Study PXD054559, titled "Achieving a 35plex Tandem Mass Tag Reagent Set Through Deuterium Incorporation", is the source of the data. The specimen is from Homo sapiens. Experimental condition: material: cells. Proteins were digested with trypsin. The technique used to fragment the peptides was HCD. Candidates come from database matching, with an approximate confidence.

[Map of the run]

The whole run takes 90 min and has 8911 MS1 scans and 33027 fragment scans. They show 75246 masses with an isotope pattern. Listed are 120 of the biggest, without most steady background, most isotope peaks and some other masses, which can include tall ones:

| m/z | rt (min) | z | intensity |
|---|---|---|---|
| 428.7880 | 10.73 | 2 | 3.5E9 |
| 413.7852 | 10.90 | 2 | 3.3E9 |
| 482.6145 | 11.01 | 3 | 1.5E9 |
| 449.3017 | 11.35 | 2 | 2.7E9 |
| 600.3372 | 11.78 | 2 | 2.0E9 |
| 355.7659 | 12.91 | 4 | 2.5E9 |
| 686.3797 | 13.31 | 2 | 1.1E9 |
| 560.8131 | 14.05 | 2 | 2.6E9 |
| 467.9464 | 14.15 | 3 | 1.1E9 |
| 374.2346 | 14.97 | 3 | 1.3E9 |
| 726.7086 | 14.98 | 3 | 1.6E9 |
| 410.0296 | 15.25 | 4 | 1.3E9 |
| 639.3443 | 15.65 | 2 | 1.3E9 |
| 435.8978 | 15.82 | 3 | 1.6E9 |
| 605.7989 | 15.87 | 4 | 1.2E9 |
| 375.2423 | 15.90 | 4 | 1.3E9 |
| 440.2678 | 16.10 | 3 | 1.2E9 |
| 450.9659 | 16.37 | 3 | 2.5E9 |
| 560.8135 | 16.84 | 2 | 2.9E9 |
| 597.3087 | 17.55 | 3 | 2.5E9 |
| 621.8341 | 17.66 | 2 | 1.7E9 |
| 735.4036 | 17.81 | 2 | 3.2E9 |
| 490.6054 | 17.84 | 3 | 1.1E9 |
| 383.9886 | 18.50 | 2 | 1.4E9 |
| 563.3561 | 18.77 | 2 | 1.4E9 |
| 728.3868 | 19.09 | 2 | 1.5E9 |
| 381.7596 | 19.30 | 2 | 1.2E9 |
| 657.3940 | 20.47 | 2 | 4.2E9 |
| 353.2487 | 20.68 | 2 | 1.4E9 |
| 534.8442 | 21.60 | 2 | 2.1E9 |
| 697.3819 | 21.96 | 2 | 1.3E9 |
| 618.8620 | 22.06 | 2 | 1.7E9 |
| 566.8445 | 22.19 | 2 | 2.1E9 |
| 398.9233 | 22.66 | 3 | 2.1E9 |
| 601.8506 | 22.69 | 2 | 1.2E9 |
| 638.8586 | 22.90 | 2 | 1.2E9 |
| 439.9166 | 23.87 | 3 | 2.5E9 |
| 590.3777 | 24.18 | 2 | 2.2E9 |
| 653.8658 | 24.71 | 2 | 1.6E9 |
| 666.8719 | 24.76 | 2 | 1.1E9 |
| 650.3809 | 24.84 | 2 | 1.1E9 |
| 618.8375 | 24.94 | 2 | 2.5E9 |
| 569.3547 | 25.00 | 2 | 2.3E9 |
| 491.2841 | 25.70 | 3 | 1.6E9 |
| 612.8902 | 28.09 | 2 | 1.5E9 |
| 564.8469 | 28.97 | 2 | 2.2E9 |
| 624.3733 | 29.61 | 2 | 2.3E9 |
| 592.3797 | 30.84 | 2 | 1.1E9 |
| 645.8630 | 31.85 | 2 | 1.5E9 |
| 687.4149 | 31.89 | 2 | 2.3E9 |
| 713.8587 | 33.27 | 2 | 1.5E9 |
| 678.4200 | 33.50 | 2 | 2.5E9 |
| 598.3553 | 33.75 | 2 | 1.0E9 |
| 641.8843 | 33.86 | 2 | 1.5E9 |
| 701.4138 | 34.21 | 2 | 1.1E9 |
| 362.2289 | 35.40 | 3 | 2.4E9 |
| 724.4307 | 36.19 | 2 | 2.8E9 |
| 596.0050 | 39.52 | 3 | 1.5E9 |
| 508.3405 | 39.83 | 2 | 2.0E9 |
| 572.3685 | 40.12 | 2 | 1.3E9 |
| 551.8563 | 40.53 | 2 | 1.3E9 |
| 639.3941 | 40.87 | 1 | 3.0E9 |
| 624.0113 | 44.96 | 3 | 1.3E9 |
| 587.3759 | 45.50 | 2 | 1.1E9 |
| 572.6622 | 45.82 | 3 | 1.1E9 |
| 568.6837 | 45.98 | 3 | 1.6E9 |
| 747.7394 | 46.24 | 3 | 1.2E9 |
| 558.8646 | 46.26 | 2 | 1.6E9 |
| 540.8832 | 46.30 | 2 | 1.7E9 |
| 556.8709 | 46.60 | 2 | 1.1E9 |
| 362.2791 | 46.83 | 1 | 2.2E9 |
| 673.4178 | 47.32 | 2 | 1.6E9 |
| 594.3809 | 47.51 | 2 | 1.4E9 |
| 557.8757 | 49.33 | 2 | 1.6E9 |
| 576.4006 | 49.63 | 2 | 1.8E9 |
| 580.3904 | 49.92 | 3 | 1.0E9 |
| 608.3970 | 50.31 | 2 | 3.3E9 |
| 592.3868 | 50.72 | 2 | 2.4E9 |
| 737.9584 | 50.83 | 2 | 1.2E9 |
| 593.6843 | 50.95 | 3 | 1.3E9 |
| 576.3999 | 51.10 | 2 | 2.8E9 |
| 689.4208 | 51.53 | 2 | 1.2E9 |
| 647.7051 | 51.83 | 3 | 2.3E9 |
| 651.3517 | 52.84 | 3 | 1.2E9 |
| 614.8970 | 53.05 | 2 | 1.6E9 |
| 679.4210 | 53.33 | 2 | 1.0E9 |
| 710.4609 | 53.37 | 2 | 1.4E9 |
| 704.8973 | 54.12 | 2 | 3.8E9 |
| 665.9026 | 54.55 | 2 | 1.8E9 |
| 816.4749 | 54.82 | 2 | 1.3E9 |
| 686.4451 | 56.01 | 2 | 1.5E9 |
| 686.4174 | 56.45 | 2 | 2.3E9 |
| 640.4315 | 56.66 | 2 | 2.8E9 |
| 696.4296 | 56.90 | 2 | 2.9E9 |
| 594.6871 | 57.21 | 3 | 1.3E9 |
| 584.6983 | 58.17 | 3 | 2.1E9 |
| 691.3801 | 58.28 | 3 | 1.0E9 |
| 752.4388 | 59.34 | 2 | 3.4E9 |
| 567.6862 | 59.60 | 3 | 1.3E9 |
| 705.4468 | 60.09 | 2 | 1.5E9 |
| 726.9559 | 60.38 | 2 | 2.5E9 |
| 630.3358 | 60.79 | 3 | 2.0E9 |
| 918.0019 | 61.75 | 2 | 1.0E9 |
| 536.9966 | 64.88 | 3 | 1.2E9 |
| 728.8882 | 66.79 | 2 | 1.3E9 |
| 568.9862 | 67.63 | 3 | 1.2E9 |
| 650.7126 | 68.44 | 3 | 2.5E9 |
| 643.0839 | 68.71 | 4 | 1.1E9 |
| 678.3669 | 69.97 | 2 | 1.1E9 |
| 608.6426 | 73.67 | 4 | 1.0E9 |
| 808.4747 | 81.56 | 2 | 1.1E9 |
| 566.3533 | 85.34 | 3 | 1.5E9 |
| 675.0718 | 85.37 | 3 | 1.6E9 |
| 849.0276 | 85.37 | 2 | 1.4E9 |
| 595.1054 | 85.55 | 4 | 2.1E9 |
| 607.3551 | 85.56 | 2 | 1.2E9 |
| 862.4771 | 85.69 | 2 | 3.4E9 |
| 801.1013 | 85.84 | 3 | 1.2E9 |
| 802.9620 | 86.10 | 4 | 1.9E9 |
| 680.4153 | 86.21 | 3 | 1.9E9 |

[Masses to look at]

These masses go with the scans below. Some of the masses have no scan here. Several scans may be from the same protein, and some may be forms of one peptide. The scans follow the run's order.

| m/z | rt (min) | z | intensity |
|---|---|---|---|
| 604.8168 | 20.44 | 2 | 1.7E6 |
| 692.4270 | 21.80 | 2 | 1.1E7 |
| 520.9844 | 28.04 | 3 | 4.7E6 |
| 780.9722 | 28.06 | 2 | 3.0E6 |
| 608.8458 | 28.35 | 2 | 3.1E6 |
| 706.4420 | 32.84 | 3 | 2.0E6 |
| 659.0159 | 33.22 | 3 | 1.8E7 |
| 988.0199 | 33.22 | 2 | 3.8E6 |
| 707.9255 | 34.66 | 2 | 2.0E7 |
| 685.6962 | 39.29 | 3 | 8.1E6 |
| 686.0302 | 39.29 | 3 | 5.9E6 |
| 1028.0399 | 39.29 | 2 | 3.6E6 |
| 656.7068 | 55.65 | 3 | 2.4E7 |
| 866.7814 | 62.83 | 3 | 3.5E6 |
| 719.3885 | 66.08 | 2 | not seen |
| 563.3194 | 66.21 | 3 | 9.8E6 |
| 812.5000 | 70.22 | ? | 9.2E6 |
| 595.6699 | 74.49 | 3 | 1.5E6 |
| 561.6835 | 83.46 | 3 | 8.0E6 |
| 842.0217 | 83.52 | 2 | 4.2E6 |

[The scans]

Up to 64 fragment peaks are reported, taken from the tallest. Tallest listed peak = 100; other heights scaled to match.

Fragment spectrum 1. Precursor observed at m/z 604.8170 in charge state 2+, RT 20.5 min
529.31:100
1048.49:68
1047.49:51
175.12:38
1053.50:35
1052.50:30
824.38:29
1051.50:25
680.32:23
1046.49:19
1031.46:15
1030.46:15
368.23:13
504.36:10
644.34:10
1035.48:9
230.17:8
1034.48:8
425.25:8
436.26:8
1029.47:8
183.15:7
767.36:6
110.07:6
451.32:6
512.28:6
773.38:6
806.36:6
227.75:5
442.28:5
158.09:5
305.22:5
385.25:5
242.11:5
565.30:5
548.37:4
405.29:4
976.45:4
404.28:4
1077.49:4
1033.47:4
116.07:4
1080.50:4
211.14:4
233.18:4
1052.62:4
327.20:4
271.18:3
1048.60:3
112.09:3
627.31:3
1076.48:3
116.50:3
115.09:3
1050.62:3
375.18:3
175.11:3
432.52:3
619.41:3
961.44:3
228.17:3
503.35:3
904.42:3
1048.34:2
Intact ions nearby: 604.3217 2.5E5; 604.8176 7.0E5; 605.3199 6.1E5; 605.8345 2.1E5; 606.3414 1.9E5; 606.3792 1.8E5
Best match: (+304.21)-MEDSGPLR
How sure: 99%
Next best: none
Source protein: Pecanex-like protein 3 (PCNX3, Q9H6A9)
Annotation:
529.31:100 <y5>
1048.49:68 <unknown>
1047.49:51 <unknown>
175.12:38 <y1>
1053.50:35 <unknown>
1052.50:30 <unknown>
824.38:29 <b5>
1051.50:25 <unknown>
680.32:23 <b3>
1046.49:19 <unknown>
1031.46:15 <unknown>
1030.46:15 <unknown>
368.23:13 <y3-NH3>
504.36:10 <unknown>
644.34:10 <y6>
1035.48:9 <unknown>
230.17:8 <unknown>
1034.48:8 <unknown>
425.25:8 <y4-NH3>
436.26:8 <b1>
1029.47:8 <unknown>
183.15:7 <unknown>
767.36:6 <b4>
110.07:6 <unknown>
451.32:6 <unknown>
512.28:6 <y5-NH3>
773.38:6 <y7>
806.36:6 <b5-H2O>
227.75:5 <unknown>
442.28:5 <y4>
158.09:5 <y1-NH3>
305.22:5 <whole tag>
385.25:5 <y3>
242.11:5 <internal-SGP>
565.30:5 <b2>
548.37:4 <unknown>
405.29:4 <unknown>
976.45:4 <unknown>
404.28:4 <unknown>
1077.49:4 <unknown>
1033.47:4 <unknown>
116.07:4 <unknown>
1080.50:4 <unknown>
211.14:4 <unknown>
233.18:4 <unknown>
1052.62:4 <unknown>
327.20:4 <unknown>
271.18:3 <y2-NH3>
1048.60:3 <unknown>
112.09:3 <R-NH3 immonium>
627.31:3 <y6-NH3>
1076.48:3 <unknown>
116.50:3 <unknown>
115.09:3 <unknown>
1050.62:3 <unknown>
375.18:3 <unknown>
175.11:3 <unknown>
432.52:3 <unknown>
619.41:3 <unknown>
961.44:3 <unknown>
228.17:3 <unknown>
503.35:3 <unknown>
904.42:3 <unknown>
1048.34:2 <unknown>

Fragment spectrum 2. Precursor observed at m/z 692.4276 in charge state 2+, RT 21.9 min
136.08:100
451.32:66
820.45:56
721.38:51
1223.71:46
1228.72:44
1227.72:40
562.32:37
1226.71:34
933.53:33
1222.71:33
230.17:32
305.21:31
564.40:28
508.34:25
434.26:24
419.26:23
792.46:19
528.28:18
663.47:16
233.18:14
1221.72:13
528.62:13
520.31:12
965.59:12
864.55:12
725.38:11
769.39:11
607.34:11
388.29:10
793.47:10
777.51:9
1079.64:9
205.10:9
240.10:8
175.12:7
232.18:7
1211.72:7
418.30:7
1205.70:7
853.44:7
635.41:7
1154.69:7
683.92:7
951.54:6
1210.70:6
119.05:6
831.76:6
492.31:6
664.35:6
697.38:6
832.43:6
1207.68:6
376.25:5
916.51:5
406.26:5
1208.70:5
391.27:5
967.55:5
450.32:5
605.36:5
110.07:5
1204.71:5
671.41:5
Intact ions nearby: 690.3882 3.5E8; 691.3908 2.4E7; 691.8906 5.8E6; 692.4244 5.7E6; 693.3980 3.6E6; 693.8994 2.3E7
Best match: (+304.21)-NTSNVIK(+304.21)
How sure: 99%
Next best: none
Source protein: Fucose-1-phosphate guanylyltransferase (FPGT, O14772)
Annotation:
136.08:100 <unknown>
451.32:66 <y1>
820.45:56 <b5>
721.38:51 <b4>
1223.71:46 <unknown>
1228.72:44 <unknown>
1227.72:40 <unknown>
562.32:37 <unknown>
1226.71:34 <unknown>
933.53:33 <b6>
1222.71:33 <unknown>
230.17:32 <unknown>
305.21:31 <whole tag>
564.40:28 <y2>
508.34:25 <unknown>
434.26:24 <unknown>
419.26:23 <b1>
792.46:19 <a5>
528.28:18 <unknown>
663.47:16 <y3>
233.18:14 <unknown>
1221.72:13 <unknown>
528.62:13 <unknown>
520.31:12 <b2>
965.59:12 <y6>
864.55:12 <y5>
725.38:11 <unknown>
769.39:11 <unknown>
607.34:11 <b3>
388.29:10 <unknown>
793.47:10 <unknown>
777.51:9 <y4>
1079.64:9 <unknown>
205.10:9 <unknown>
240.10:8 <unknown>
175.12:7 <unknown>
232.18:7 <unknown>
1211.72:7 <unknown>
418.30:7 <unknown>
1205.70:7 <unknown>
853.44:7 <unknown>
635.41:7 <unknown>
1154.69:7 <unknown>
683.92:7 <prec-NH3++>
951.54:6 <unknown>
1210.70:6 <unknown>
119.05:6 <unknown>
831.76:6 <unknown>
492.31:6 <a2>
664.35:6 <unknown>
697.38:6 <unknown>
832.43:6 <unknown>
1207.68:6 <unknown>
376.25:5 <unknown>
916.51:5 <b6-NH3>
406.26:5 <unknown>
1208.70:5 <unknown>
391.27:5 <a1>
967.55:5 <unknown>
450.32:5 <unknown>
605.36:5 <unknown>
110.07:5 <unknown>
1204.71:5 <unknown>
671.41:5 <unknown>

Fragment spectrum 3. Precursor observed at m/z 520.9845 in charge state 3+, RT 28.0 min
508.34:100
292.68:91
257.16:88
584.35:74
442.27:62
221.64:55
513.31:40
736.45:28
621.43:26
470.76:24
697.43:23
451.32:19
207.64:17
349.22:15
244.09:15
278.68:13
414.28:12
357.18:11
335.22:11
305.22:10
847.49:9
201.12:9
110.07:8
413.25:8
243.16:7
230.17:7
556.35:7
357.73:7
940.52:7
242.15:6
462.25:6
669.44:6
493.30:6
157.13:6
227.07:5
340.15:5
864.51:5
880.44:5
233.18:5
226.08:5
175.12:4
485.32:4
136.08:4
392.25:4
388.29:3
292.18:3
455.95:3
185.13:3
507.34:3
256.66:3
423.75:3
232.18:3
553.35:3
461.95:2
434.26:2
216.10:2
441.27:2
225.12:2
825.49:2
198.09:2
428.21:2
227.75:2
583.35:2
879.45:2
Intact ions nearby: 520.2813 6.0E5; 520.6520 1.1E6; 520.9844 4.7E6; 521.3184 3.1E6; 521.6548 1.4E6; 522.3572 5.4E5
Best match: (+304.21)-HAALQDIGK(+304.21)
How sure: 99%
Next best: none
Source protein: RNA-binding protein NOB1 (NOB1, Q9ULX3)
Annotation:
508.34:100 <y2>
292.68:91 <b3++>
257.16:88 <b2++>
584.35:74 <b3>
442.27:62 <b1>
221.64:55 <b1++>
513.31:40 <b2>
736.45:28 <y4>
621.43:26 <y3>
470.76:24 <b6++>
697.43:23 <b4>
451.32:19 <y1>
207.64:17 <unknown>
349.22:15 <b4++>
244.09:15 <internal-QD>
278.68:13 <unknown>
414.28:12 <a1>
357.18:11 <internal-LQD>
335.22:11 <unknown>
305.22:10 <whole tag>
847.49:9 <y5-NH3>
201.12:9 <unknown>
110.07:8 <H immonium>
413.25:8 <b5++>
243.16:7 <unknown>
230.17:7 <unknown>
556.35:7 <a3>
357.73:7 <unknown>
940.52:7 <b6>
242.15:6 <internal-LQ>
462.25:6 <b6-NH3++>
669.44:6 <a4>
493.30:6 <unknown>
157.13:6 <internal-AL-CO>
227.07:5 <unknown>
340.15:5 <unknown>
864.51:5 <y5>
880.44:5 <unknown>
233.18:5 <unknown>
226.08:5 <unknown>
175.12:4 <unknown>
485.32:4 <a2>
136.08:4 <unknown>
392.25:4 <unknown>
388.29:3 <unknown>
292.18:3 <unknown>
455.95:3 <unknown>
185.13:3 <internal-AL>
507.34:3 <unknown>
256.66:3 <unknown>
423.75:3 <y5-H2O++>
232.18:3 <unknown>
553.35:3 <unknown>
461.95:2 <unknown>
434.26:2 <unknown>
216.10:2 <internal-QD-CO>
441.27:2 <unknown>
225.12:2 <unknown>
825.49:2 <b5>
198.09:2 <unknown>
428.21:2 <internal-ALQD>
227.75:2 <unknown>
583.35:2 <unknown>
879.45:2 <unknown>

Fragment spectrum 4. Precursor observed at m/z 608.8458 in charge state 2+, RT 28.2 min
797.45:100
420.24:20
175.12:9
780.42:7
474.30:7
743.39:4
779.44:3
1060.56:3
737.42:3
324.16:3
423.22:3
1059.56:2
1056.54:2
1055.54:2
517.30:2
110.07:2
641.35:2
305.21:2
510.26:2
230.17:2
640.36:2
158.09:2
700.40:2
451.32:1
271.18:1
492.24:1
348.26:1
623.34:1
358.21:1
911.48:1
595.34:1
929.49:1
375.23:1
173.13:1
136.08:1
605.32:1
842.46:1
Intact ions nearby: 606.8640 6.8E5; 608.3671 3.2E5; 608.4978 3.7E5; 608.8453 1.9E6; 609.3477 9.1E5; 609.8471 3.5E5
Best match: (+304.21)-DPPEVSLR
How sure: 99%
Next best: none
Source protein: Fucose-1-phosphate guanylyltransferase (FPGT, O14772) (or a close relative)
Annotation:
797.45:100 <y7>
420.24:20 <b1>
175.12:9 <y1>
780.42:7 <y7-NH3>
474.30:7 <y4>
743.39:4 <b4>
779.44:3 <y7-H2O>
1060.56:3 <unknown>
737.42:3 <unknown>
324.16:3 <internal-PPE>
423.22:3 <internal-PPEV>
1059.56:2 <unknown>
1056.54:2 <unknown>
1055.54:2 <unknown>
517.30:2 <b2>
110.07:2 <unknown>
641.35:2 <unknown>
305.21:2 <whole tag>
510.26:2 <internal-PPEVS>
230.17:2 <unknown>
640.36:2 <unknown>
158.09:2 <y1-NH3>
700.40:2 <y6>
451.32:1 <unknown>
271.18:1 <y2-NH3>
492.24:1 <unknown>
348.26:1 <unknown>
623.34:1 <internal-PPEVSL>
358.21:1 <y3-NH3>
911.48:1 <b6-H2O>
595.34:1 <unknown>
929.49:1 <b6>
375.23:1 <y3>
173.13:1 <unknown>
136.08:1 <unknown>
605.32:1 <unknown>
842.46:1 <b5>

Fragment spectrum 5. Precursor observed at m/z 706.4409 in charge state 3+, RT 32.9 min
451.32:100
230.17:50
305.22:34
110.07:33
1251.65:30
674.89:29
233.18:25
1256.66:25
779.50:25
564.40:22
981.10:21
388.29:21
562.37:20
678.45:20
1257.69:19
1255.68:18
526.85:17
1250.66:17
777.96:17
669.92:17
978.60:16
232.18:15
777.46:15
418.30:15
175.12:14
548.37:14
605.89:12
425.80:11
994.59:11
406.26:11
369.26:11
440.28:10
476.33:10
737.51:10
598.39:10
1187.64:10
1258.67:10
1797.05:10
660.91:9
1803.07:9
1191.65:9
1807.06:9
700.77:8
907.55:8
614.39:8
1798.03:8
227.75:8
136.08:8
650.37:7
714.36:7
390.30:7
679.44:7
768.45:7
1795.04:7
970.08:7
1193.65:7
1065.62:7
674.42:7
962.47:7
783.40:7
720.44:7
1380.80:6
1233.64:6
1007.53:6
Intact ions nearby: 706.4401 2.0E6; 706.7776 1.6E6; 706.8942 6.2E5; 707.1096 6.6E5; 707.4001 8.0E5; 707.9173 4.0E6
Best match: (+304.21)-K(+304.21)LTTASQTNIK(+304.21)
How sure: 99%
Next best: none
Source protein: U3 small nucleolar RNA-associated protein NOL7 (NOL7, Q9UMY1)
Annotation:
451.32:100 <y1>
230.17:50 <unknown>
305.22:34 <whole tag>
110.07:33 <unknown>
1251.65:30 <unknown>
674.89:29 <unknown>
233.18:25 <unknown>
1256.66:25 <unknown>
779.50:25 <y4>
564.40:22 <y2>
981.10:21 <unknown>
388.29:21 <unknown>
562.37:20 <b5++>
678.45:20 <y3>
1257.69:19 <unknown>
1255.68:18 <unknown>
526.85:17 <b4++>
1250.66:17 <unknown>
777.96:17 <b9++ M+1>
669.92:17 <b7++>
978.60:16 <unknown>
232.18:15 <unknown>
777.46:15 <b9++>
418.30:15 <unknown>
175.12:14 <unknown>
548.37:14 <unknown>
605.89:12 <b6++>
425.80:11 <b2++>
994.59:11 <y6>
406.26:11 <unknown>
369.26:11 <b1++>
440.28:10 <unknown>
476.33:10 <b3++>
737.51:10 <b1>
598.39:10 <unknown>
1187.64:10 <unknown>
1258.67:10 <unknown>
1797.05:10 <unknown>
660.91:9 <b7-H2O++>
1803.07:9 <unknown>
1191.65:9 <unknown>
1807.06:9 <unknown>
700.77:8 <prec-NH3+++>
907.55:8 <y5>
614.39:8 <unknown>
1798.03:8 <unknown>
227.75:8 <unknown>
136.08:8 <unknown>
650.37:7 <unknown>
714.36:7 <unknown>
390.30:7 <unknown>
679.44:7 <unknown>
768.45:7 <b9-H2O++>
1795.04:7 <unknown>
970.08:7 <unknown>
1193.65:7 <unknown>
1065.62:7 <y7>
674.42:7 <unknown>
962.47:7 <unknown>
783.40:7 <unknown>
720.44:7 <b8++>
1380.80:6 <y10>
1233.64:6 <unknown>
1007.53:6 <unknown>

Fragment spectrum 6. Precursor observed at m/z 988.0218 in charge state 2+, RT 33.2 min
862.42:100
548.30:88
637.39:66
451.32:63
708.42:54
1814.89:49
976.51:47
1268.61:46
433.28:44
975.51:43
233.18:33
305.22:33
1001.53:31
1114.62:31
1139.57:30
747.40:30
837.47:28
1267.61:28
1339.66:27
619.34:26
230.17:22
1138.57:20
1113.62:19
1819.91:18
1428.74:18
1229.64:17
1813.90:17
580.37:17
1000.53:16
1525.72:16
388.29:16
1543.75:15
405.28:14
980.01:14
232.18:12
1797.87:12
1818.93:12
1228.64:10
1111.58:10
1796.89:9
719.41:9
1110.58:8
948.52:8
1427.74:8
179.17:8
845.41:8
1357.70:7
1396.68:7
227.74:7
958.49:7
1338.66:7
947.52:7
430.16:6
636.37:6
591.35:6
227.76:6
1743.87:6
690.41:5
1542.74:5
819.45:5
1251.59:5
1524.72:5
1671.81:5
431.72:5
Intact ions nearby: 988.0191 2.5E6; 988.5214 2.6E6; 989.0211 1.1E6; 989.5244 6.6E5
Best match: (+304.21)-QDAQDLYEAGEK(+304.21)
How sure: 99%
Next best: none
Source protein: Annexin A4 (ANXA4, P09525)
Annotation:
862.42:100 <b5>
548.30:88 <b2>
637.39:66 <y3>
451.32:63 <y1>
708.42:54 <y4>
1814.89:49 <unknown>
976.51:47 <b6 M+1>
1268.61:46 <unknown>
433.28:44 <b1>
975.51:43 <b6>
233.18:33 <unknown>
305.22:33 <whole tag>
1001.53:31 <unknown>
1114.62:31 <unknown>
1139.57:30 <unknown>
747.40:30 <b4>
837.47:28 <y5>
1267.61:28 <b8>
1339.66:27 <unknown>
619.34:26 <b3>
230.17:22 <unknown>
1138.57:20 <b7>
1113.62:19 <y7>
1819.91:18 <unknown>
1428.74:18 <unknown>
1229.64:17 <unknown>
1813.90:17 <unknown>
580.37:17 <y2>
1000.53:16 <y6>
1525.72:16 <y11-NH3>
388.29:16 <unknown>
1543.75:15 <unknown>
405.28:14 <a1>
980.01:14 <unknown>
232.18:12 <unknown>
1797.87:12 <unknown>
1818.93:12 <unknown>
1228.64:10 <y8>
1111.58:10 <a7 M+1>
1796.89:9 <unknown>
719.41:9 <a4>
1110.58:8 <a7>
948.52:8 <unknown>
1427.74:8 <y10>
179.17:8 <unknown>
845.41:8 <b5-NH3>
1357.70:7 <unknown>
1396.68:7 <unknown>
227.74:7 <unknown>
958.49:7 <b6-NH3>
1338.66:7 <b9>
947.52:7 <a6>
430.16:6 <internal-DAQD>
636.37:6 <unknown>
591.35:6 <a3>
227.76:6 <unknown>
1743.87:6 <unknown>
690.41:5 <y4-H2O>
1542.74:5 <unknown>
819.45:5 <y5-H2O>
1251.59:5 <unknown>
1524.72:5 <b11>
1671.81:5 <unknown>
431.72:5 <unknown>

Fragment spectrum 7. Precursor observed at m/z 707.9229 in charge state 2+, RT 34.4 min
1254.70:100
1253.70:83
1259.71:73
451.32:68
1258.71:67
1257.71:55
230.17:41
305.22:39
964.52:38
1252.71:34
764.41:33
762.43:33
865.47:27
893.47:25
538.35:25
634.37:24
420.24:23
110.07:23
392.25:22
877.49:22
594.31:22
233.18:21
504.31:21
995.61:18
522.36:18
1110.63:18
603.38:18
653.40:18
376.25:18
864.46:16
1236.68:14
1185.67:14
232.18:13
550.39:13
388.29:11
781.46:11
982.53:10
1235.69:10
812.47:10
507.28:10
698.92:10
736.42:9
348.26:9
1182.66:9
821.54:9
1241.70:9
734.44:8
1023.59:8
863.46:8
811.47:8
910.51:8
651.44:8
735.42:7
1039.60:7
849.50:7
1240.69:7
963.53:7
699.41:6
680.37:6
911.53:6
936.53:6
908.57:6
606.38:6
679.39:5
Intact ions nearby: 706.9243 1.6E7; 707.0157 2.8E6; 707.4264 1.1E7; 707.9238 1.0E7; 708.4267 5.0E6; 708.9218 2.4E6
Best match: (+304.21)-DSSLGLSK(+304.21)
How sure: 99%
Next best: none
Source protein: Phosphatidylinositol 4-phosphate 3-kinase C2 domain-containing subunit alpha (PIK3C2A, O00443)
Annotation:
1254.70:100 <unknown>
1253.70:83 <unknown>
1259.71:73 <unknown>
451.32:68 <y1>
1258.71:67 <unknown>
1257.71:55 <unknown>
230.17:41 <unknown>
305.22:39 <whole tag>
964.52:38 <b7>
1252.71:34 <unknown>
764.41:33 <b5>
762.43:33 <unknown>
865.47:27 <unknown>
893.47:25 <unknown>
538.35:25 <y2>
634.37:24 <unknown>
420.24:23 <b1>
110.07:23 <unknown>
392.25:22 <a1>
877.49:22 <b6>
594.31:22 <b3>
233.18:21 <unknown>
504.31:21 <unknown>
995.61:18 <y7>
522.36:18 <unknown>
1110.63:18 <unknown>
603.38:18 <unknown>
653.40:18 <unknown>
376.25:18 <unknown>
864.46:16 <unknown>
1236.68:14 <unknown>
1185.67:14 <unknown>
232.18:13 <unknown>
550.39:13 <unknown>
388.29:11 <unknown>
781.46:11 <unknown>
982.53:10 <unknown>
1235.69:10 <unknown>
812.47:10 <unknown>
507.28:10 <b2>
698.92:10 <prec-H2O++>
736.42:9 <a5>
348.26:9 <unknown>
1182.66:9 <unknown>
821.54:9 <y5>
1241.70:9 <unknown>
734.44:8 <unknown>
1023.59:8 <unknown>
863.46:8 <unknown>
811.47:8 <unknown>
910.51:8 <unknown>
651.44:8 <y3>
735.42:7 <unknown>
1039.60:7 <unknown>
849.50:7 <a6>
1240.69:7 <unknown>
963.53:7 <unknown>
699.41:6 <prec-NH3++>
680.37:6 <unknown>
911.53:6 <unknown>
936.53:6 <unknown>
908.57:6 <y6>
606.38:6 <unknown>
679.39:5 <unknown>

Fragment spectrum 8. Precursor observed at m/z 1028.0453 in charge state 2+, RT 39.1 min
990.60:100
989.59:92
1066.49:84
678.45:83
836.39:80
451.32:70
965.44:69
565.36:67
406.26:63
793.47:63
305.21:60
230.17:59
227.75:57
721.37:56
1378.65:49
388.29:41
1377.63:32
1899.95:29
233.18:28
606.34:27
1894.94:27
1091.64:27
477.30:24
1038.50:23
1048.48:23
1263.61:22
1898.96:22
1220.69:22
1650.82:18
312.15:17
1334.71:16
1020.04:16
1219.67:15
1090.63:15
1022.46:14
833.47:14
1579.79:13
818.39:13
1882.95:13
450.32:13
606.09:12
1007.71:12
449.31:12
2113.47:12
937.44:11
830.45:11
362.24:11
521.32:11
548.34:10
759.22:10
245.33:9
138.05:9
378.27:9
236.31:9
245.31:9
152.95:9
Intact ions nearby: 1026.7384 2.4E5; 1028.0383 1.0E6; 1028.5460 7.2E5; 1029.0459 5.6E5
Best match: (+304.21)-TAEDDETPVDLNK(+304.21)
How sure: 99%
Next best: none
Source protein: Phosphatidylinositol 4-phosphate 3-kinase C2 domain-containing subunit alpha (PIK3C2A, O00443)
Annotation:
990.60:100 <y6 M+1>
989.59:92 <y6>
1066.49:84 <b7>
678.45:83 <y3>
836.39:80 <b5>
451.32:70 <y1>
965.44:69 <b6>
565.36:67 <y2>
406.26:63 <b1>
793.47:63 <y4>
305.21:60 <whole tag>
230.17:59 <unknown>
227.75:57 <unknown>
721.37:56 <b4>
1378.65:49 <unknown>
388.29:41 <unknown>
1377.63:32 <b10>
1899.95:29 <unknown>
233.18:28 <unknown>
606.34:27 <b3>
1894.94:27 <unknown>
1091.64:27 <unknown>
477.30:24 <b2>
1038.50:23 <a7>
1048.48:23 <b7-H2O>
1263.61:22 <unknown>
1898.96:22 <unknown>
1220.69:22 <unknown>
1650.82:18 <unknown>
312.15:17 <internal-PVD>
1334.71:16 <y9>
1020.04:16 <unknown>
1219.67:15 <unknown>
1090.63:15 <y7>
1022.46:14 <unknown>
833.47:14 <unknown>
1579.79:13 <unknown>
818.39:13 <b5-H2O>
1882.95:13 <unknown>
450.32:13 <unknown>
606.09:12 <unknown>
1007.71:12 <unknown>
449.31:12 <a2>
2113.47:12 <unknown>
937.44:11 <a6>
830.45:11 <unknown>
362.24:11 <unknown>
521.32:11 <unknown>
548.34:10 <y2-NH3>
759.22:10 <unknown>
245.33:9 <unknown>
138.05:9 <unknown>
378.27:9 <a1>
236.31:9 <unknown>
245.31:9 <unknown>
152.95:9 <unknown>

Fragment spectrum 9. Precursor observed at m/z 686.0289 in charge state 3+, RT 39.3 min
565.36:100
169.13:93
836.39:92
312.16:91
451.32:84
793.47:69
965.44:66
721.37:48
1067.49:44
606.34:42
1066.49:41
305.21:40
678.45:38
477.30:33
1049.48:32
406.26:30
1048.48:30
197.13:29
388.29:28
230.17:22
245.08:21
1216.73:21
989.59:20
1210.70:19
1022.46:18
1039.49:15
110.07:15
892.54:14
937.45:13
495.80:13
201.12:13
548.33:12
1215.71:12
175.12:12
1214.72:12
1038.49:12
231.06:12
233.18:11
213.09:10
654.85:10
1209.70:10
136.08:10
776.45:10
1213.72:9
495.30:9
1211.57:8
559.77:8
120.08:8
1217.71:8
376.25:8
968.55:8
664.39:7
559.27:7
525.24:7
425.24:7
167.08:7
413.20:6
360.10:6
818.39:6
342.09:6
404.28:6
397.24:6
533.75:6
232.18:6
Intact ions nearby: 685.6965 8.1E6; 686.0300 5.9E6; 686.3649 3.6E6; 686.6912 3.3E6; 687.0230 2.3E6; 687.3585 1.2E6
Best match: (+304.21)-TAEDDETPVDLNK(+304.21) isolated at M+1
How sure: 99%
Next best: none
Source protein: Phosphatidylinositol 4-phosphate 3-kinase C2 domain-containing subunit alpha (PIK3C2A, O00443)
Annotation:
565.36:100 <y2>
169.13:93 <internal-PV-CO>
836.39:92 <b5>
312.16:91 <internal-PVD>
451.32:84 <y1>
793.47:69 <y4>
965.44:66 <b6>
721.37:48 <b4>
1067.49:44 <b7 M+1>
606.34:42 <b3>
1066.49:41 <b7>
305.21:40 <whole tag>
678.45:38 <y3>
477.30:33 <b2>
1049.48:32 <b7-H2O M+1>
406.26:30 <b1>
1048.48:30 <b7-H2O>
197.13:29 <internal-PV>
388.29:28 <unknown>
230.17:22 <unknown>
245.08:21 <internal-ED>
1216.73:21 <unknown>
989.59:20 <y6>
1210.70:19 <unknown>
1022.46:18 <unknown>
1039.49:15 <a7 M+1>
110.07:15 <unknown>
892.54:14 <y5>
937.45:13 <a6>
495.80:13 <y6++ M+1>
201.12:13 <unknown>
548.33:12 <y2-NH3>
1215.71:12 <unknown>
175.12:12 <unknown>
1214.72:12 <unknown>
1038.49:12 <a7>
231.06:12 <internal-DD>
233.18:11 <unknown>
213.09:10 <unknown>
654.85:10 <unknown>
1209.70:10 <unknown>
136.08:10 <unknown>
776.45:10 <y4-NH3>
1213.72:9 <unknown>
495.30:9 <y6++>
1211.57:8 <unknown>
559.77:8 <unknown>
120.08:8 <unknown>
1217.71:8 <unknown>
376.25:8 <unknown>
968.55:8 <unknown>
664.39:7 <unknown>
559.27:7 <unknown>
525.24:7 <unknown>
425.24:7 <internal-PVDL>
167.08:7 <unknown>
413.20:6 <internal-TPVD>
360.10:6 <internal-EDD>
818.39:6 <b5-H2O>
342.09:6 <internal-EDD-H2O>
404.28:6 <unknown>
397.24:6 <y4++>
533.75:6 <unknown>
232.18:6 <unknown>

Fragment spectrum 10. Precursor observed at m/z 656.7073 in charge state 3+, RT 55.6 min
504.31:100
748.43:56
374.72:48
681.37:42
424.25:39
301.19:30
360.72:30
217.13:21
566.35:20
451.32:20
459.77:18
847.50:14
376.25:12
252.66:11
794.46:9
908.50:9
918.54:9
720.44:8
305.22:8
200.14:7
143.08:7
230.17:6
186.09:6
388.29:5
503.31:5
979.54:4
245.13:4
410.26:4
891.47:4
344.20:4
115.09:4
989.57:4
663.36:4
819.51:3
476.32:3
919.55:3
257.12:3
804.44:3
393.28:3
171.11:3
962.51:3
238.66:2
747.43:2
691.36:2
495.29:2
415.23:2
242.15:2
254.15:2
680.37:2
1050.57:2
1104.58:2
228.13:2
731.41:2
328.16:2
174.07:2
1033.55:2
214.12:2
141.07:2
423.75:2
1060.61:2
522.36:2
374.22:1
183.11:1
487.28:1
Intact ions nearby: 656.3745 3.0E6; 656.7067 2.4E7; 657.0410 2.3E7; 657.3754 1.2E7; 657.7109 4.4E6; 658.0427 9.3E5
Best match: (+304.21)-AQPFVAAANIDDK(+304.21)
How sure: 99%
Next best: none
Source protein: Isoform 2 of PDZ and LIM domain protein 3 (PDLIM3, Q53GG5-2) (or a close relative)
Annotation:
504.31:100 <b2>
748.43:56 <b4>
374.72:48 <unknown>
681.37:42 <y3>
424.25:39 <unknown>
301.19:30 <unknown>
360.72:30 <unknown>
217.13:21 <internal-PF-CO>
566.35:20 <y2>
451.32:20 <y1>
459.77:18 <unknown>
847.50:14 <b5>
376.25:12 <b1>
252.66:11 <unknown>
794.46:9 <y4>
908.50:9 <y5>
918.54:9 <b6>
720.44:8 <a4>
305.22:8 <whole tag>
200.14:7 <internal-NI-CO>
143.08:7 <internal-AA>
230.17:6 <unknown>
186.09:6 <internal-AN>
388.29:5 <unknown>
503.31:5 <unknown>
979.54:4 <y6>
245.13:4 <internal-PF>
410.26:4 <unknown>
891.47:4 <y5-NH3>
344.20:4 <internal-PFV>
115.09:4 <internal-AA-CO>
989.57:4 <b7>
663.36:4 <y3-H2O>
819.51:3 <a5>
476.32:3 <a2>
919.55:3 <unknown>
257.12:3 <internal-AAN>
804.44:3 <unknown>
393.28:3 <unknown>
171.11:3 <internal-VA>
962.51:3 <y6-NH3>
238.66:2 <unknown>
747.43:2 <unknown>
691.36:2 <unknown>
495.29:2 <unknown>
415.23:2 <internal-PFVA>
242.15:2 <internal-VAA>
254.15:2 <unknown>
680.37:2 <unknown>
1050.57:2 <y7>
1104.58:2 <y8-NH3>
228.13:2 <internal-NI>
731.41:2 <b4-NH3>
328.16:2 <internal-AAAN>
174.07:2 <unknown>
1033.55:2 <y7-NH3>
214.12:2 <internal-AAA>
141.07:2 <unknown>
423.75:2 <unknown>
1060.61:2 <b8>
522.36:2 <unknown>
374.22:1 <unknown>
183.11:1 <unknown>
487.28:1 <b2-NH3>

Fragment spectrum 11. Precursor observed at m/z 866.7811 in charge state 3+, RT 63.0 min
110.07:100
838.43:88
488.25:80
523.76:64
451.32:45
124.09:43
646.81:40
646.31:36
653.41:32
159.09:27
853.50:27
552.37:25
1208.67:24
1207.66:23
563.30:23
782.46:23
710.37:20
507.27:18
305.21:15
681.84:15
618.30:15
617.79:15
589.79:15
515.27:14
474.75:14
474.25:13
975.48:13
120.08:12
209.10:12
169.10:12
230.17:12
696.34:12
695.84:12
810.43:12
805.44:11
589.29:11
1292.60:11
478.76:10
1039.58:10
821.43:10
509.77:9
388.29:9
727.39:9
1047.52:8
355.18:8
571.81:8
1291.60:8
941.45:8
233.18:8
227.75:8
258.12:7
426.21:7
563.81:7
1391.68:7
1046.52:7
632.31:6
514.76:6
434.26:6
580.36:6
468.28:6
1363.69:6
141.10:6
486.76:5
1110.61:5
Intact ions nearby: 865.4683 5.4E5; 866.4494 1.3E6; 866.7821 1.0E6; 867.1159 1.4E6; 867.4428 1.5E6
Best match: (+304.21)-EEFQHAMGGVPAWAETTK(+304.21) isolated at M+1
How sure: 99%
Next best: none
Source protein: U3 small nucleolar RNA-associated protein 18 homolog (UTP18, Q9Y5J1)
Annotation:
110.07:100 <H immonium>
838.43:88 <b4>
488.25:80 <b5++>
523.76:64 <b6++>
451.32:45 <y1>
124.09:43 <unknown>
646.81:40 <b9++ M+1>
646.31:36 <b9++>
653.41:32 <y3>
159.09:27 <W immonium>
853.50:27 <y5>
552.37:25 <y2>
1208.67:24 <y8 M+1>
1207.66:23 <y8>
563.30:23 <b2>
782.46:23 <y4>
710.37:20 <b3>
507.27:18 <unknown>
305.21:15 <whole tag>
681.84:15 <unknown>
618.30:15 <b8++ M+1>
617.79:15 <b8++>
589.79:15 <b7++ M+1>
515.27:14 <unknown>
474.75:14 <unknown>
474.25:13 <unknown>
975.48:13 <b5>
120.08:12 <F immonium>
209.10:12 <internal-HA>
169.10:12 <internal-PA>
230.17:12 <unknown>
696.34:12 <b10++ M+1>
695.84:12 <b10++>
810.43:12 <a4>
805.44:11 <unknown>
589.29:11 <b7++>
1292.60:11 <b9 M+1>
478.76:10 <unknown>
1039.58:10 <y6>
821.43:10 <unknown>
509.77:9 <unknown>
388.29:9 <unknown>
727.39:9 <unknown>
1047.52:8 <b6 M+1>
355.18:8 <internal-PAW>
571.81:8 <unknown>
1291.60:8 <b9>
941.45:8 <unknown>
233.18:8 <unknown>
227.75:8 <unknown>
258.12:7 <internal-AW>
426.21:7 <internal-PAWA>
563.81:7 <unknown>
1391.68:7 <unknown>
1046.52:7 <b6>
632.31:6 <unknown>
514.76:6 <b6-H2O++>
434.26:6 <b1>
580.36:6 <unknown>
468.28:6 <unknown>
1363.69:6 <unknown>
141.10:6 <internal-PA-CO>
486.76:5 <unknown>
1110.61:5 <y7>

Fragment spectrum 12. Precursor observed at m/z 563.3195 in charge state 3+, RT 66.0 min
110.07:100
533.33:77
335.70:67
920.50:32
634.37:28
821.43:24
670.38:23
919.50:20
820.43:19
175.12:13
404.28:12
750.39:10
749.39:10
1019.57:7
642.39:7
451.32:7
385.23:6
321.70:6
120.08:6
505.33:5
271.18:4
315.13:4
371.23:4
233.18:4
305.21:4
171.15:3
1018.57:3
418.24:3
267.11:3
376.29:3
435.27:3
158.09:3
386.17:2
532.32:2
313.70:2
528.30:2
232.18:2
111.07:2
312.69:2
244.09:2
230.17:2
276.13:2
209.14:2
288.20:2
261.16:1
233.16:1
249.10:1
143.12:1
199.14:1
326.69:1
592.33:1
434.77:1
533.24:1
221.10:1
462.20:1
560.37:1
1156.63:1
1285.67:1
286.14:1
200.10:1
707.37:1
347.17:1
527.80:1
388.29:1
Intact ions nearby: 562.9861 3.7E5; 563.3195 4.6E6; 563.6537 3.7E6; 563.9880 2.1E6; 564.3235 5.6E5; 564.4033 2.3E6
Best match: (+304.21)-VEHVVADAGAFLR
How sure: 99%
Next best: none
Source protein: RNA-binding protein NOB1 (NOB1, Q9ULX3)
Annotation:
110.07:100 <H immonium>
533.33:77 <b2>
335.70:67 <b3++>
920.50:32 <unknown>
634.37:28 <y6>
821.43:24 <unknown>
670.38:23 <b3>
919.50:20 <y9>
820.43:19 <y8>
175.12:13 <y1>
404.28:12 <b1>
750.39:10 <unknown>
749.39:10 <y7>
1019.57:7 <unknown>
642.39:7 <a3>
451.32:7 <unknown>
385.23:6 <b4++>
321.70:6 <unknown>
120.08:6 <F immonium>
505.33:5 <a2>
271.18:4 <y2-NH3>
315.13:4 <internal-ADAG>
371.23:4 <unknown>
233.18:4 <unknown>
305.21:4 <whole tag>
171.15:3 <internal-VV-CO>
1018.57:3 <y10>
418.24:3 <y3-NH3>
267.11:3 <internal-EH>
376.29:3 <a1>
435.27:3 <y3>
158.09:3 <y1-NH3>
386.17:2 <unknown>
532.32:2 <unknown>
313.70:2 <unknown>
528.30:2 <unknown>
232.18:2 <unknown>
111.07:2 <unknown>
312.69:2 <unknown>
244.09:2 <internal-DAG>
230.17:2 <unknown>
276.13:2 <internal-GAF>
209.14:2 <unknown>
288.20:2 <y2>
261.16:1 <internal-FL>
233.16:1 <internal-FL-CO>
249.10:1 <internal-EH-H2O>
143.12:1 <unknown>
199.14:1 <internal-VV>
326.69:1 <b3-H2O++>
592.33:1 <unknown>
434.77:1 <b5++>
533.24:1 <unknown>
221.10:1 <unknown>
462.20:1 <unknown>
560.37:1 <unknown>
1156.63:1 <unknown>
1285.67:1 <unknown>
286.14:1 <internal-VAD>
200.10:1 <internal-AGA>
707.37:1 <unknown>
347.17:1 <internal-AGAF>
527.80:1 <b7++>
388.29:1 <unknown>

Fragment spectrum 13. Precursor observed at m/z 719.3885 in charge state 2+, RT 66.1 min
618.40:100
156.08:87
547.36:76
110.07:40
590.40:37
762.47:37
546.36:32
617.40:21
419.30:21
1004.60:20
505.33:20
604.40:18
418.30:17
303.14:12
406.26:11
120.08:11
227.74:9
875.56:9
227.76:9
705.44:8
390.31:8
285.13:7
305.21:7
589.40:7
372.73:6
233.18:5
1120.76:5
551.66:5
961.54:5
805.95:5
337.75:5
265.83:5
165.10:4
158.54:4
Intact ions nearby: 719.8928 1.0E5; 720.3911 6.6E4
Best match: (+304.21)-TVVTGIEMFH
How sure: 99%
Next best: none
Source protein: Elongation factor Tu, mitochondrial (TUFM, P49411)
Annotation:
618.40:100 <unknown>
156.08:87 <y1>
547.36:76 <unknown>
110.07:40 <H immonium>
590.40:37 <unknown>
762.47:37 <b5>
546.36:32 <unknown>
617.40:21 <unknown>
419.30:21 <unknown>
1004.60:20 <b7>
505.33:20 <b2>
604.40:18 <b3>
418.30:17 <unknown>
303.14:12 <y2>
406.26:11 <b1>
120.08:11 <F immonium>
227.74:9 <unknown>
875.56:9 <b6>
227.76:9 <unknown>
705.44:8 <b4>
390.31:8 <unknown>
285.13:7 <y2-H2O>
305.21:7 <whole tag>
589.40:7 <unknown>
372.73:6 <unknown>
233.18:5 <unknown>
1120.76:5 <unknown>
551.66:5 <unknown>
961.54:5 <unknown>
805.95:5 <unknown>
337.75:5 <unknown>
265.83:5 <unknown>
165.10:4 <unknown>
158.54:4 <unknown>

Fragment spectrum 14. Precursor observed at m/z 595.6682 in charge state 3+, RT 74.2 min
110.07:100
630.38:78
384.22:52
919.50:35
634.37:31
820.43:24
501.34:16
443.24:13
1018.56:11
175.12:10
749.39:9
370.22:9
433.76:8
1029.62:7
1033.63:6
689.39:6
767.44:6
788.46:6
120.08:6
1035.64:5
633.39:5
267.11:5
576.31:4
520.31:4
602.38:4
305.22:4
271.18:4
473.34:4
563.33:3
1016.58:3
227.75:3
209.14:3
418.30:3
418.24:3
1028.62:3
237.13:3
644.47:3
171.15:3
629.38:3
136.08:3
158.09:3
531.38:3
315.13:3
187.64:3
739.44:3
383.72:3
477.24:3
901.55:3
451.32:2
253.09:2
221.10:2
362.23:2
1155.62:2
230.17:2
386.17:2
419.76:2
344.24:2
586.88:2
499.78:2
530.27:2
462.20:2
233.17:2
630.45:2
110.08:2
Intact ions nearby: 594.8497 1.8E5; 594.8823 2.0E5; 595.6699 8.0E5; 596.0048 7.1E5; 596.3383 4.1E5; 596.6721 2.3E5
Relative to scan 12, the neutral mass is about 97.05 Da heavier. Recurring here: scan 12's y1, y6, y7, y8, y9 and y10. Shifted by that mass, divided by the ion's charge: that scan's b1 to 501.34 (b2 here), b2 to 630.38 (b3 here), b3 to 767.44 (b4 here), b3++ to 384.22 (b4++ here), b4++ to 433.76 (b5++ here).
Best match: (+304.21)-PVEHVVADAGAFLR
How sure: 99%
Next best: none
Source protein: RNA-binding protein NOB1 (NOB1, Q9ULX3)
Annotation:
110.07:100 <H immonium>
630.38:78 <b3>
384.22:52 <b4++>
919.50:35 <y9>
634.37:31 <y6>
820.43:24 <y8>
501.34:16 <b2>
443.24:13 <unknown>
1018.56:11 <y10>
175.12:10 <y1>
749.39:9 <y7>
370.22:9 <unknown>
433.76:8 <b5++>
1029.62:7 <unknown>
1033.63:6 <unknown>
689.39:6 <unknown>
767.44:6 <b4>
788.46:6 <unknown>
120.08:6 <F immonium>
1035.64:5 <unknown>
633.39:5 <unknown>
267.11:5 <internal-EH>
576.31:4 <unknown>
520.31:4 <unknown>
602.38:4 <a3>
305.22:4 <whole tag>
271.18:4 <y2-NH3>
473.34:4 <a2>
563.33:3 <y5>
1016.58:3 <unknown>
227.75:3 <unknown>
209.14:3 <internal-HV-CO>
418.30:3 <unknown>
418.24:3 <y3-NH3>
1028.62:3 <unknown>
237.13:3 <internal-HV>
644.47:3 <unknown>
171.15:3 <unknown>
629.38:3 <unknown>
136.08:3 <unknown>
158.09:3 <y1-NH3>
531.38:3 <unknown>
315.13:3 <internal-ADAG>
187.64:3 <unknown>
739.44:3 <a4>
383.72:3 <unknown>
477.24:3 <unknown>
901.55:3 <unknown>
451.32:2 <unknown>
253.09:2 <unknown>
221.10:2 <unknown>
362.23:2 <unknown>
1155.62:2 <y11>
230.17:2 <unknown>
386.17:2 <unknown>
419.76:2 <unknown>
344.24:2 <unknown>
586.88:2 <unknown>
499.78:2 <unknown>
530.27:2 <unknown>
462.20:2 <unknown>
233.17:2 <unknown>
630.45:2 <unknown>
110.08:2 <unknown>

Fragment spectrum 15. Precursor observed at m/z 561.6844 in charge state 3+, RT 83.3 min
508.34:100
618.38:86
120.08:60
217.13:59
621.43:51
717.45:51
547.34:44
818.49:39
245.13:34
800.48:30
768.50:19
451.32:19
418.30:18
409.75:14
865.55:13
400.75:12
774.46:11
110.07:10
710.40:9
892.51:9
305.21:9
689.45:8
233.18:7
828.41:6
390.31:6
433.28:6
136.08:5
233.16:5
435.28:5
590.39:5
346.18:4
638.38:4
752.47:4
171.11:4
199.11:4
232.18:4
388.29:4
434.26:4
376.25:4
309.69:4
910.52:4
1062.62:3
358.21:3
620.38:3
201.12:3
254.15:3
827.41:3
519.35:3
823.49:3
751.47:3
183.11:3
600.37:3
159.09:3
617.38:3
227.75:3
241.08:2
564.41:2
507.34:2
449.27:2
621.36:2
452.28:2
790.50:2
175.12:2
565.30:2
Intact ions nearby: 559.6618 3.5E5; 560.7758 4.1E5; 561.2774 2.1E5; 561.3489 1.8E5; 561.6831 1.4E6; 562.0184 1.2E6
Best match: (+304.21)-LEAVTPFLGK(+304.21)
How sure: 99%
Next best: none
Source protein: Glycerol-3-phosphate acyltransferase 2, mitochondrial (GPAT2, Q6NUI2)
Annotation:
508.34:100 <y2>
618.38:86 <b3>
120.08:60 <F immonium>
217.13:59 <internal-PF-CO>
621.43:51 <y3>
717.45:51 <b4>
547.34:44 <b2>
818.49:39 <b5>
245.13:34 <internal-PF>
800.48:30 <b5-H2O>
768.50:19 <y4>
451.32:19 <y1>
418.30:18 <b1>
409.75:14 <unknown>
865.55:13 <y5>
400.75:12 <unknown>
774.46:11 <unknown>
110.07:10 <unknown>
710.40:9 <unknown>
892.51:9 <unknown>
305.21:9 <whole tag>
689.45:8 <a4>
233.18:7 <unknown>
828.41:6 <unknown>
390.31:6 <a1>
433.28:6 <y5++>
136.08:5 <unknown>
233.16:5 <unknown>
435.28:5 <unknown>
590.39:5 <a3>
346.18:4 <internal-TPF>
638.38:4 <unknown>
752.47:4 <unknown>
171.11:4 <internal-AV>
199.11:4 <internal-TP>
232.18:4 <unknown>
388.29:4 <unknown>
434.26:4 <unknown>
376.25:4 <unknown>
309.69:4 <unknown>
910.52:4 <unknown>
1062.62:3 <b7>
358.21:3 <internal-PFL>
620.38:3 <unknown>
201.12:3 <internal-VT>
254.15:3 <unknown>
827.41:3 <unknown>
519.35:3 <a2>
823.49:3 <unknown>
751.47:3 <y4-NH3>
183.11:3 <internal-VT-H2O>
600.37:3 <b3-H2O>
159.09:3 <unknown>
617.38:3 <unknown>
227.75:3 <unknown>
241.08:2 <unknown>
564.41:2 <unknown>
507.34:2 <unknown>
449.27:2 <unknown>
621.36:2 <unknown>
452.28:2 <unknown>
790.50:2 <a5>
175.12:2 <unknown>
565.30:2 <unknown>

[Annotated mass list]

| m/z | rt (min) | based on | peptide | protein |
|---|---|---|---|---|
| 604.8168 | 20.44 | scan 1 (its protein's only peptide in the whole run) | (+304.21)-MEDSGPLR | PCNX3 (rests on one peptide) |
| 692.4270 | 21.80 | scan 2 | (+304.21)-NTSNVIK(+304.21) | FPGT |
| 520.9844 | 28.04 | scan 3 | (+304.21)-HAALQDIGK(+304.21) | NOB1 |
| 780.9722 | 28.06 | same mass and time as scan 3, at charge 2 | (+304.21)-HAALQDIGK(+304.21) | NOB1 |
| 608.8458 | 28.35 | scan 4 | (+304.21)-DPPEVSLR | FPGT (or a close relative) |
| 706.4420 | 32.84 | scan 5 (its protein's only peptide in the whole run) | (+304.21)-K(+304.21)LTTASQTNIK(+304.21) | NOL7 (rests on one peptide) |
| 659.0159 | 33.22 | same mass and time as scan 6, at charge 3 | (+304.21)-QDAQDLYEAGEK(+304.21) | ANXA4 |
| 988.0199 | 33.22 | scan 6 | (+304.21)-QDAQDLYEAGEK(+304.21) | ANXA4 |
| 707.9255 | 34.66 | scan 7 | (+304.21)-DSSLGLSK(+304.21) | PIK3C2A |
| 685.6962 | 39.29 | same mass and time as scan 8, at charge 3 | (+304.21)-TAEDDETPVDLNK(+304.21) | PIK3C2A |
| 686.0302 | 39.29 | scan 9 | (+304.21)-TAEDDETPVDLNK(+304.21) isolated at M+1 | PIK3C2A |
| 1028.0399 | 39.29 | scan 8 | (+304.21)-TAEDDETPVDLNK(+304.21) | PIK3C2A |
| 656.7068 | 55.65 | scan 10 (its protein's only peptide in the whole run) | (+304.21)-AQPFVAAANIDDK(+304.21) | PDLIM3 (or a close relative) (rests on one peptide) |
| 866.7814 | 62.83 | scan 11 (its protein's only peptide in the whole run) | (+304.21)-EEFQHAMGGVPAWAETTK(+304.21) isolated at M+1 | UTP18 (rests on one peptide) |
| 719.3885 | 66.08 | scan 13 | (+304.21)-TVVTGIEMFH | TUFM |
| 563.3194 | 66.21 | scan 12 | (+304.21)-VEHVVADAGAFLR | NOB1 |
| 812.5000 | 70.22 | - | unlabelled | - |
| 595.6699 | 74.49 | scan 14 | (+304.21)-PVEHVVADAGAFLR | NOB1 |
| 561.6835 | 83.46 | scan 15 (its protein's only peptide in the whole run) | (+304.21)-LEAVTPFLGK(+304.21) | GPAT2 (rests on one peptide) |
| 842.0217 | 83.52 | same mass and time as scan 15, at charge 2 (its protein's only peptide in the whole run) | (+304.21)-LEAVTPFLGK(+304.21) | GPAT2 (rests on one peptide) |

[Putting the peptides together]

- Scans 2 and 4: 2 peptides of Fucose-1-phosphate guanylyltransferase (FPGT, O14772). These scans cover residues 19-26 and 332-338 of its 607 residues. 1 of the peptides could also come from a close relative.
- Scans 3, 12 and 14: 3 peptides of RNA-binding protein NOB1 (NOB1, Q9ULX3). These scans cover residues 3-25 of its 412 residues.
- Scans 7, 8 and 9: 2 peptides of Phosphatidylinositol 4-phosphate 3-kinase C2 domain-containing subunit alpha (PIK3C2A, O00443). These scans cover residues 520-532 and 882-889 of its 1686 residues.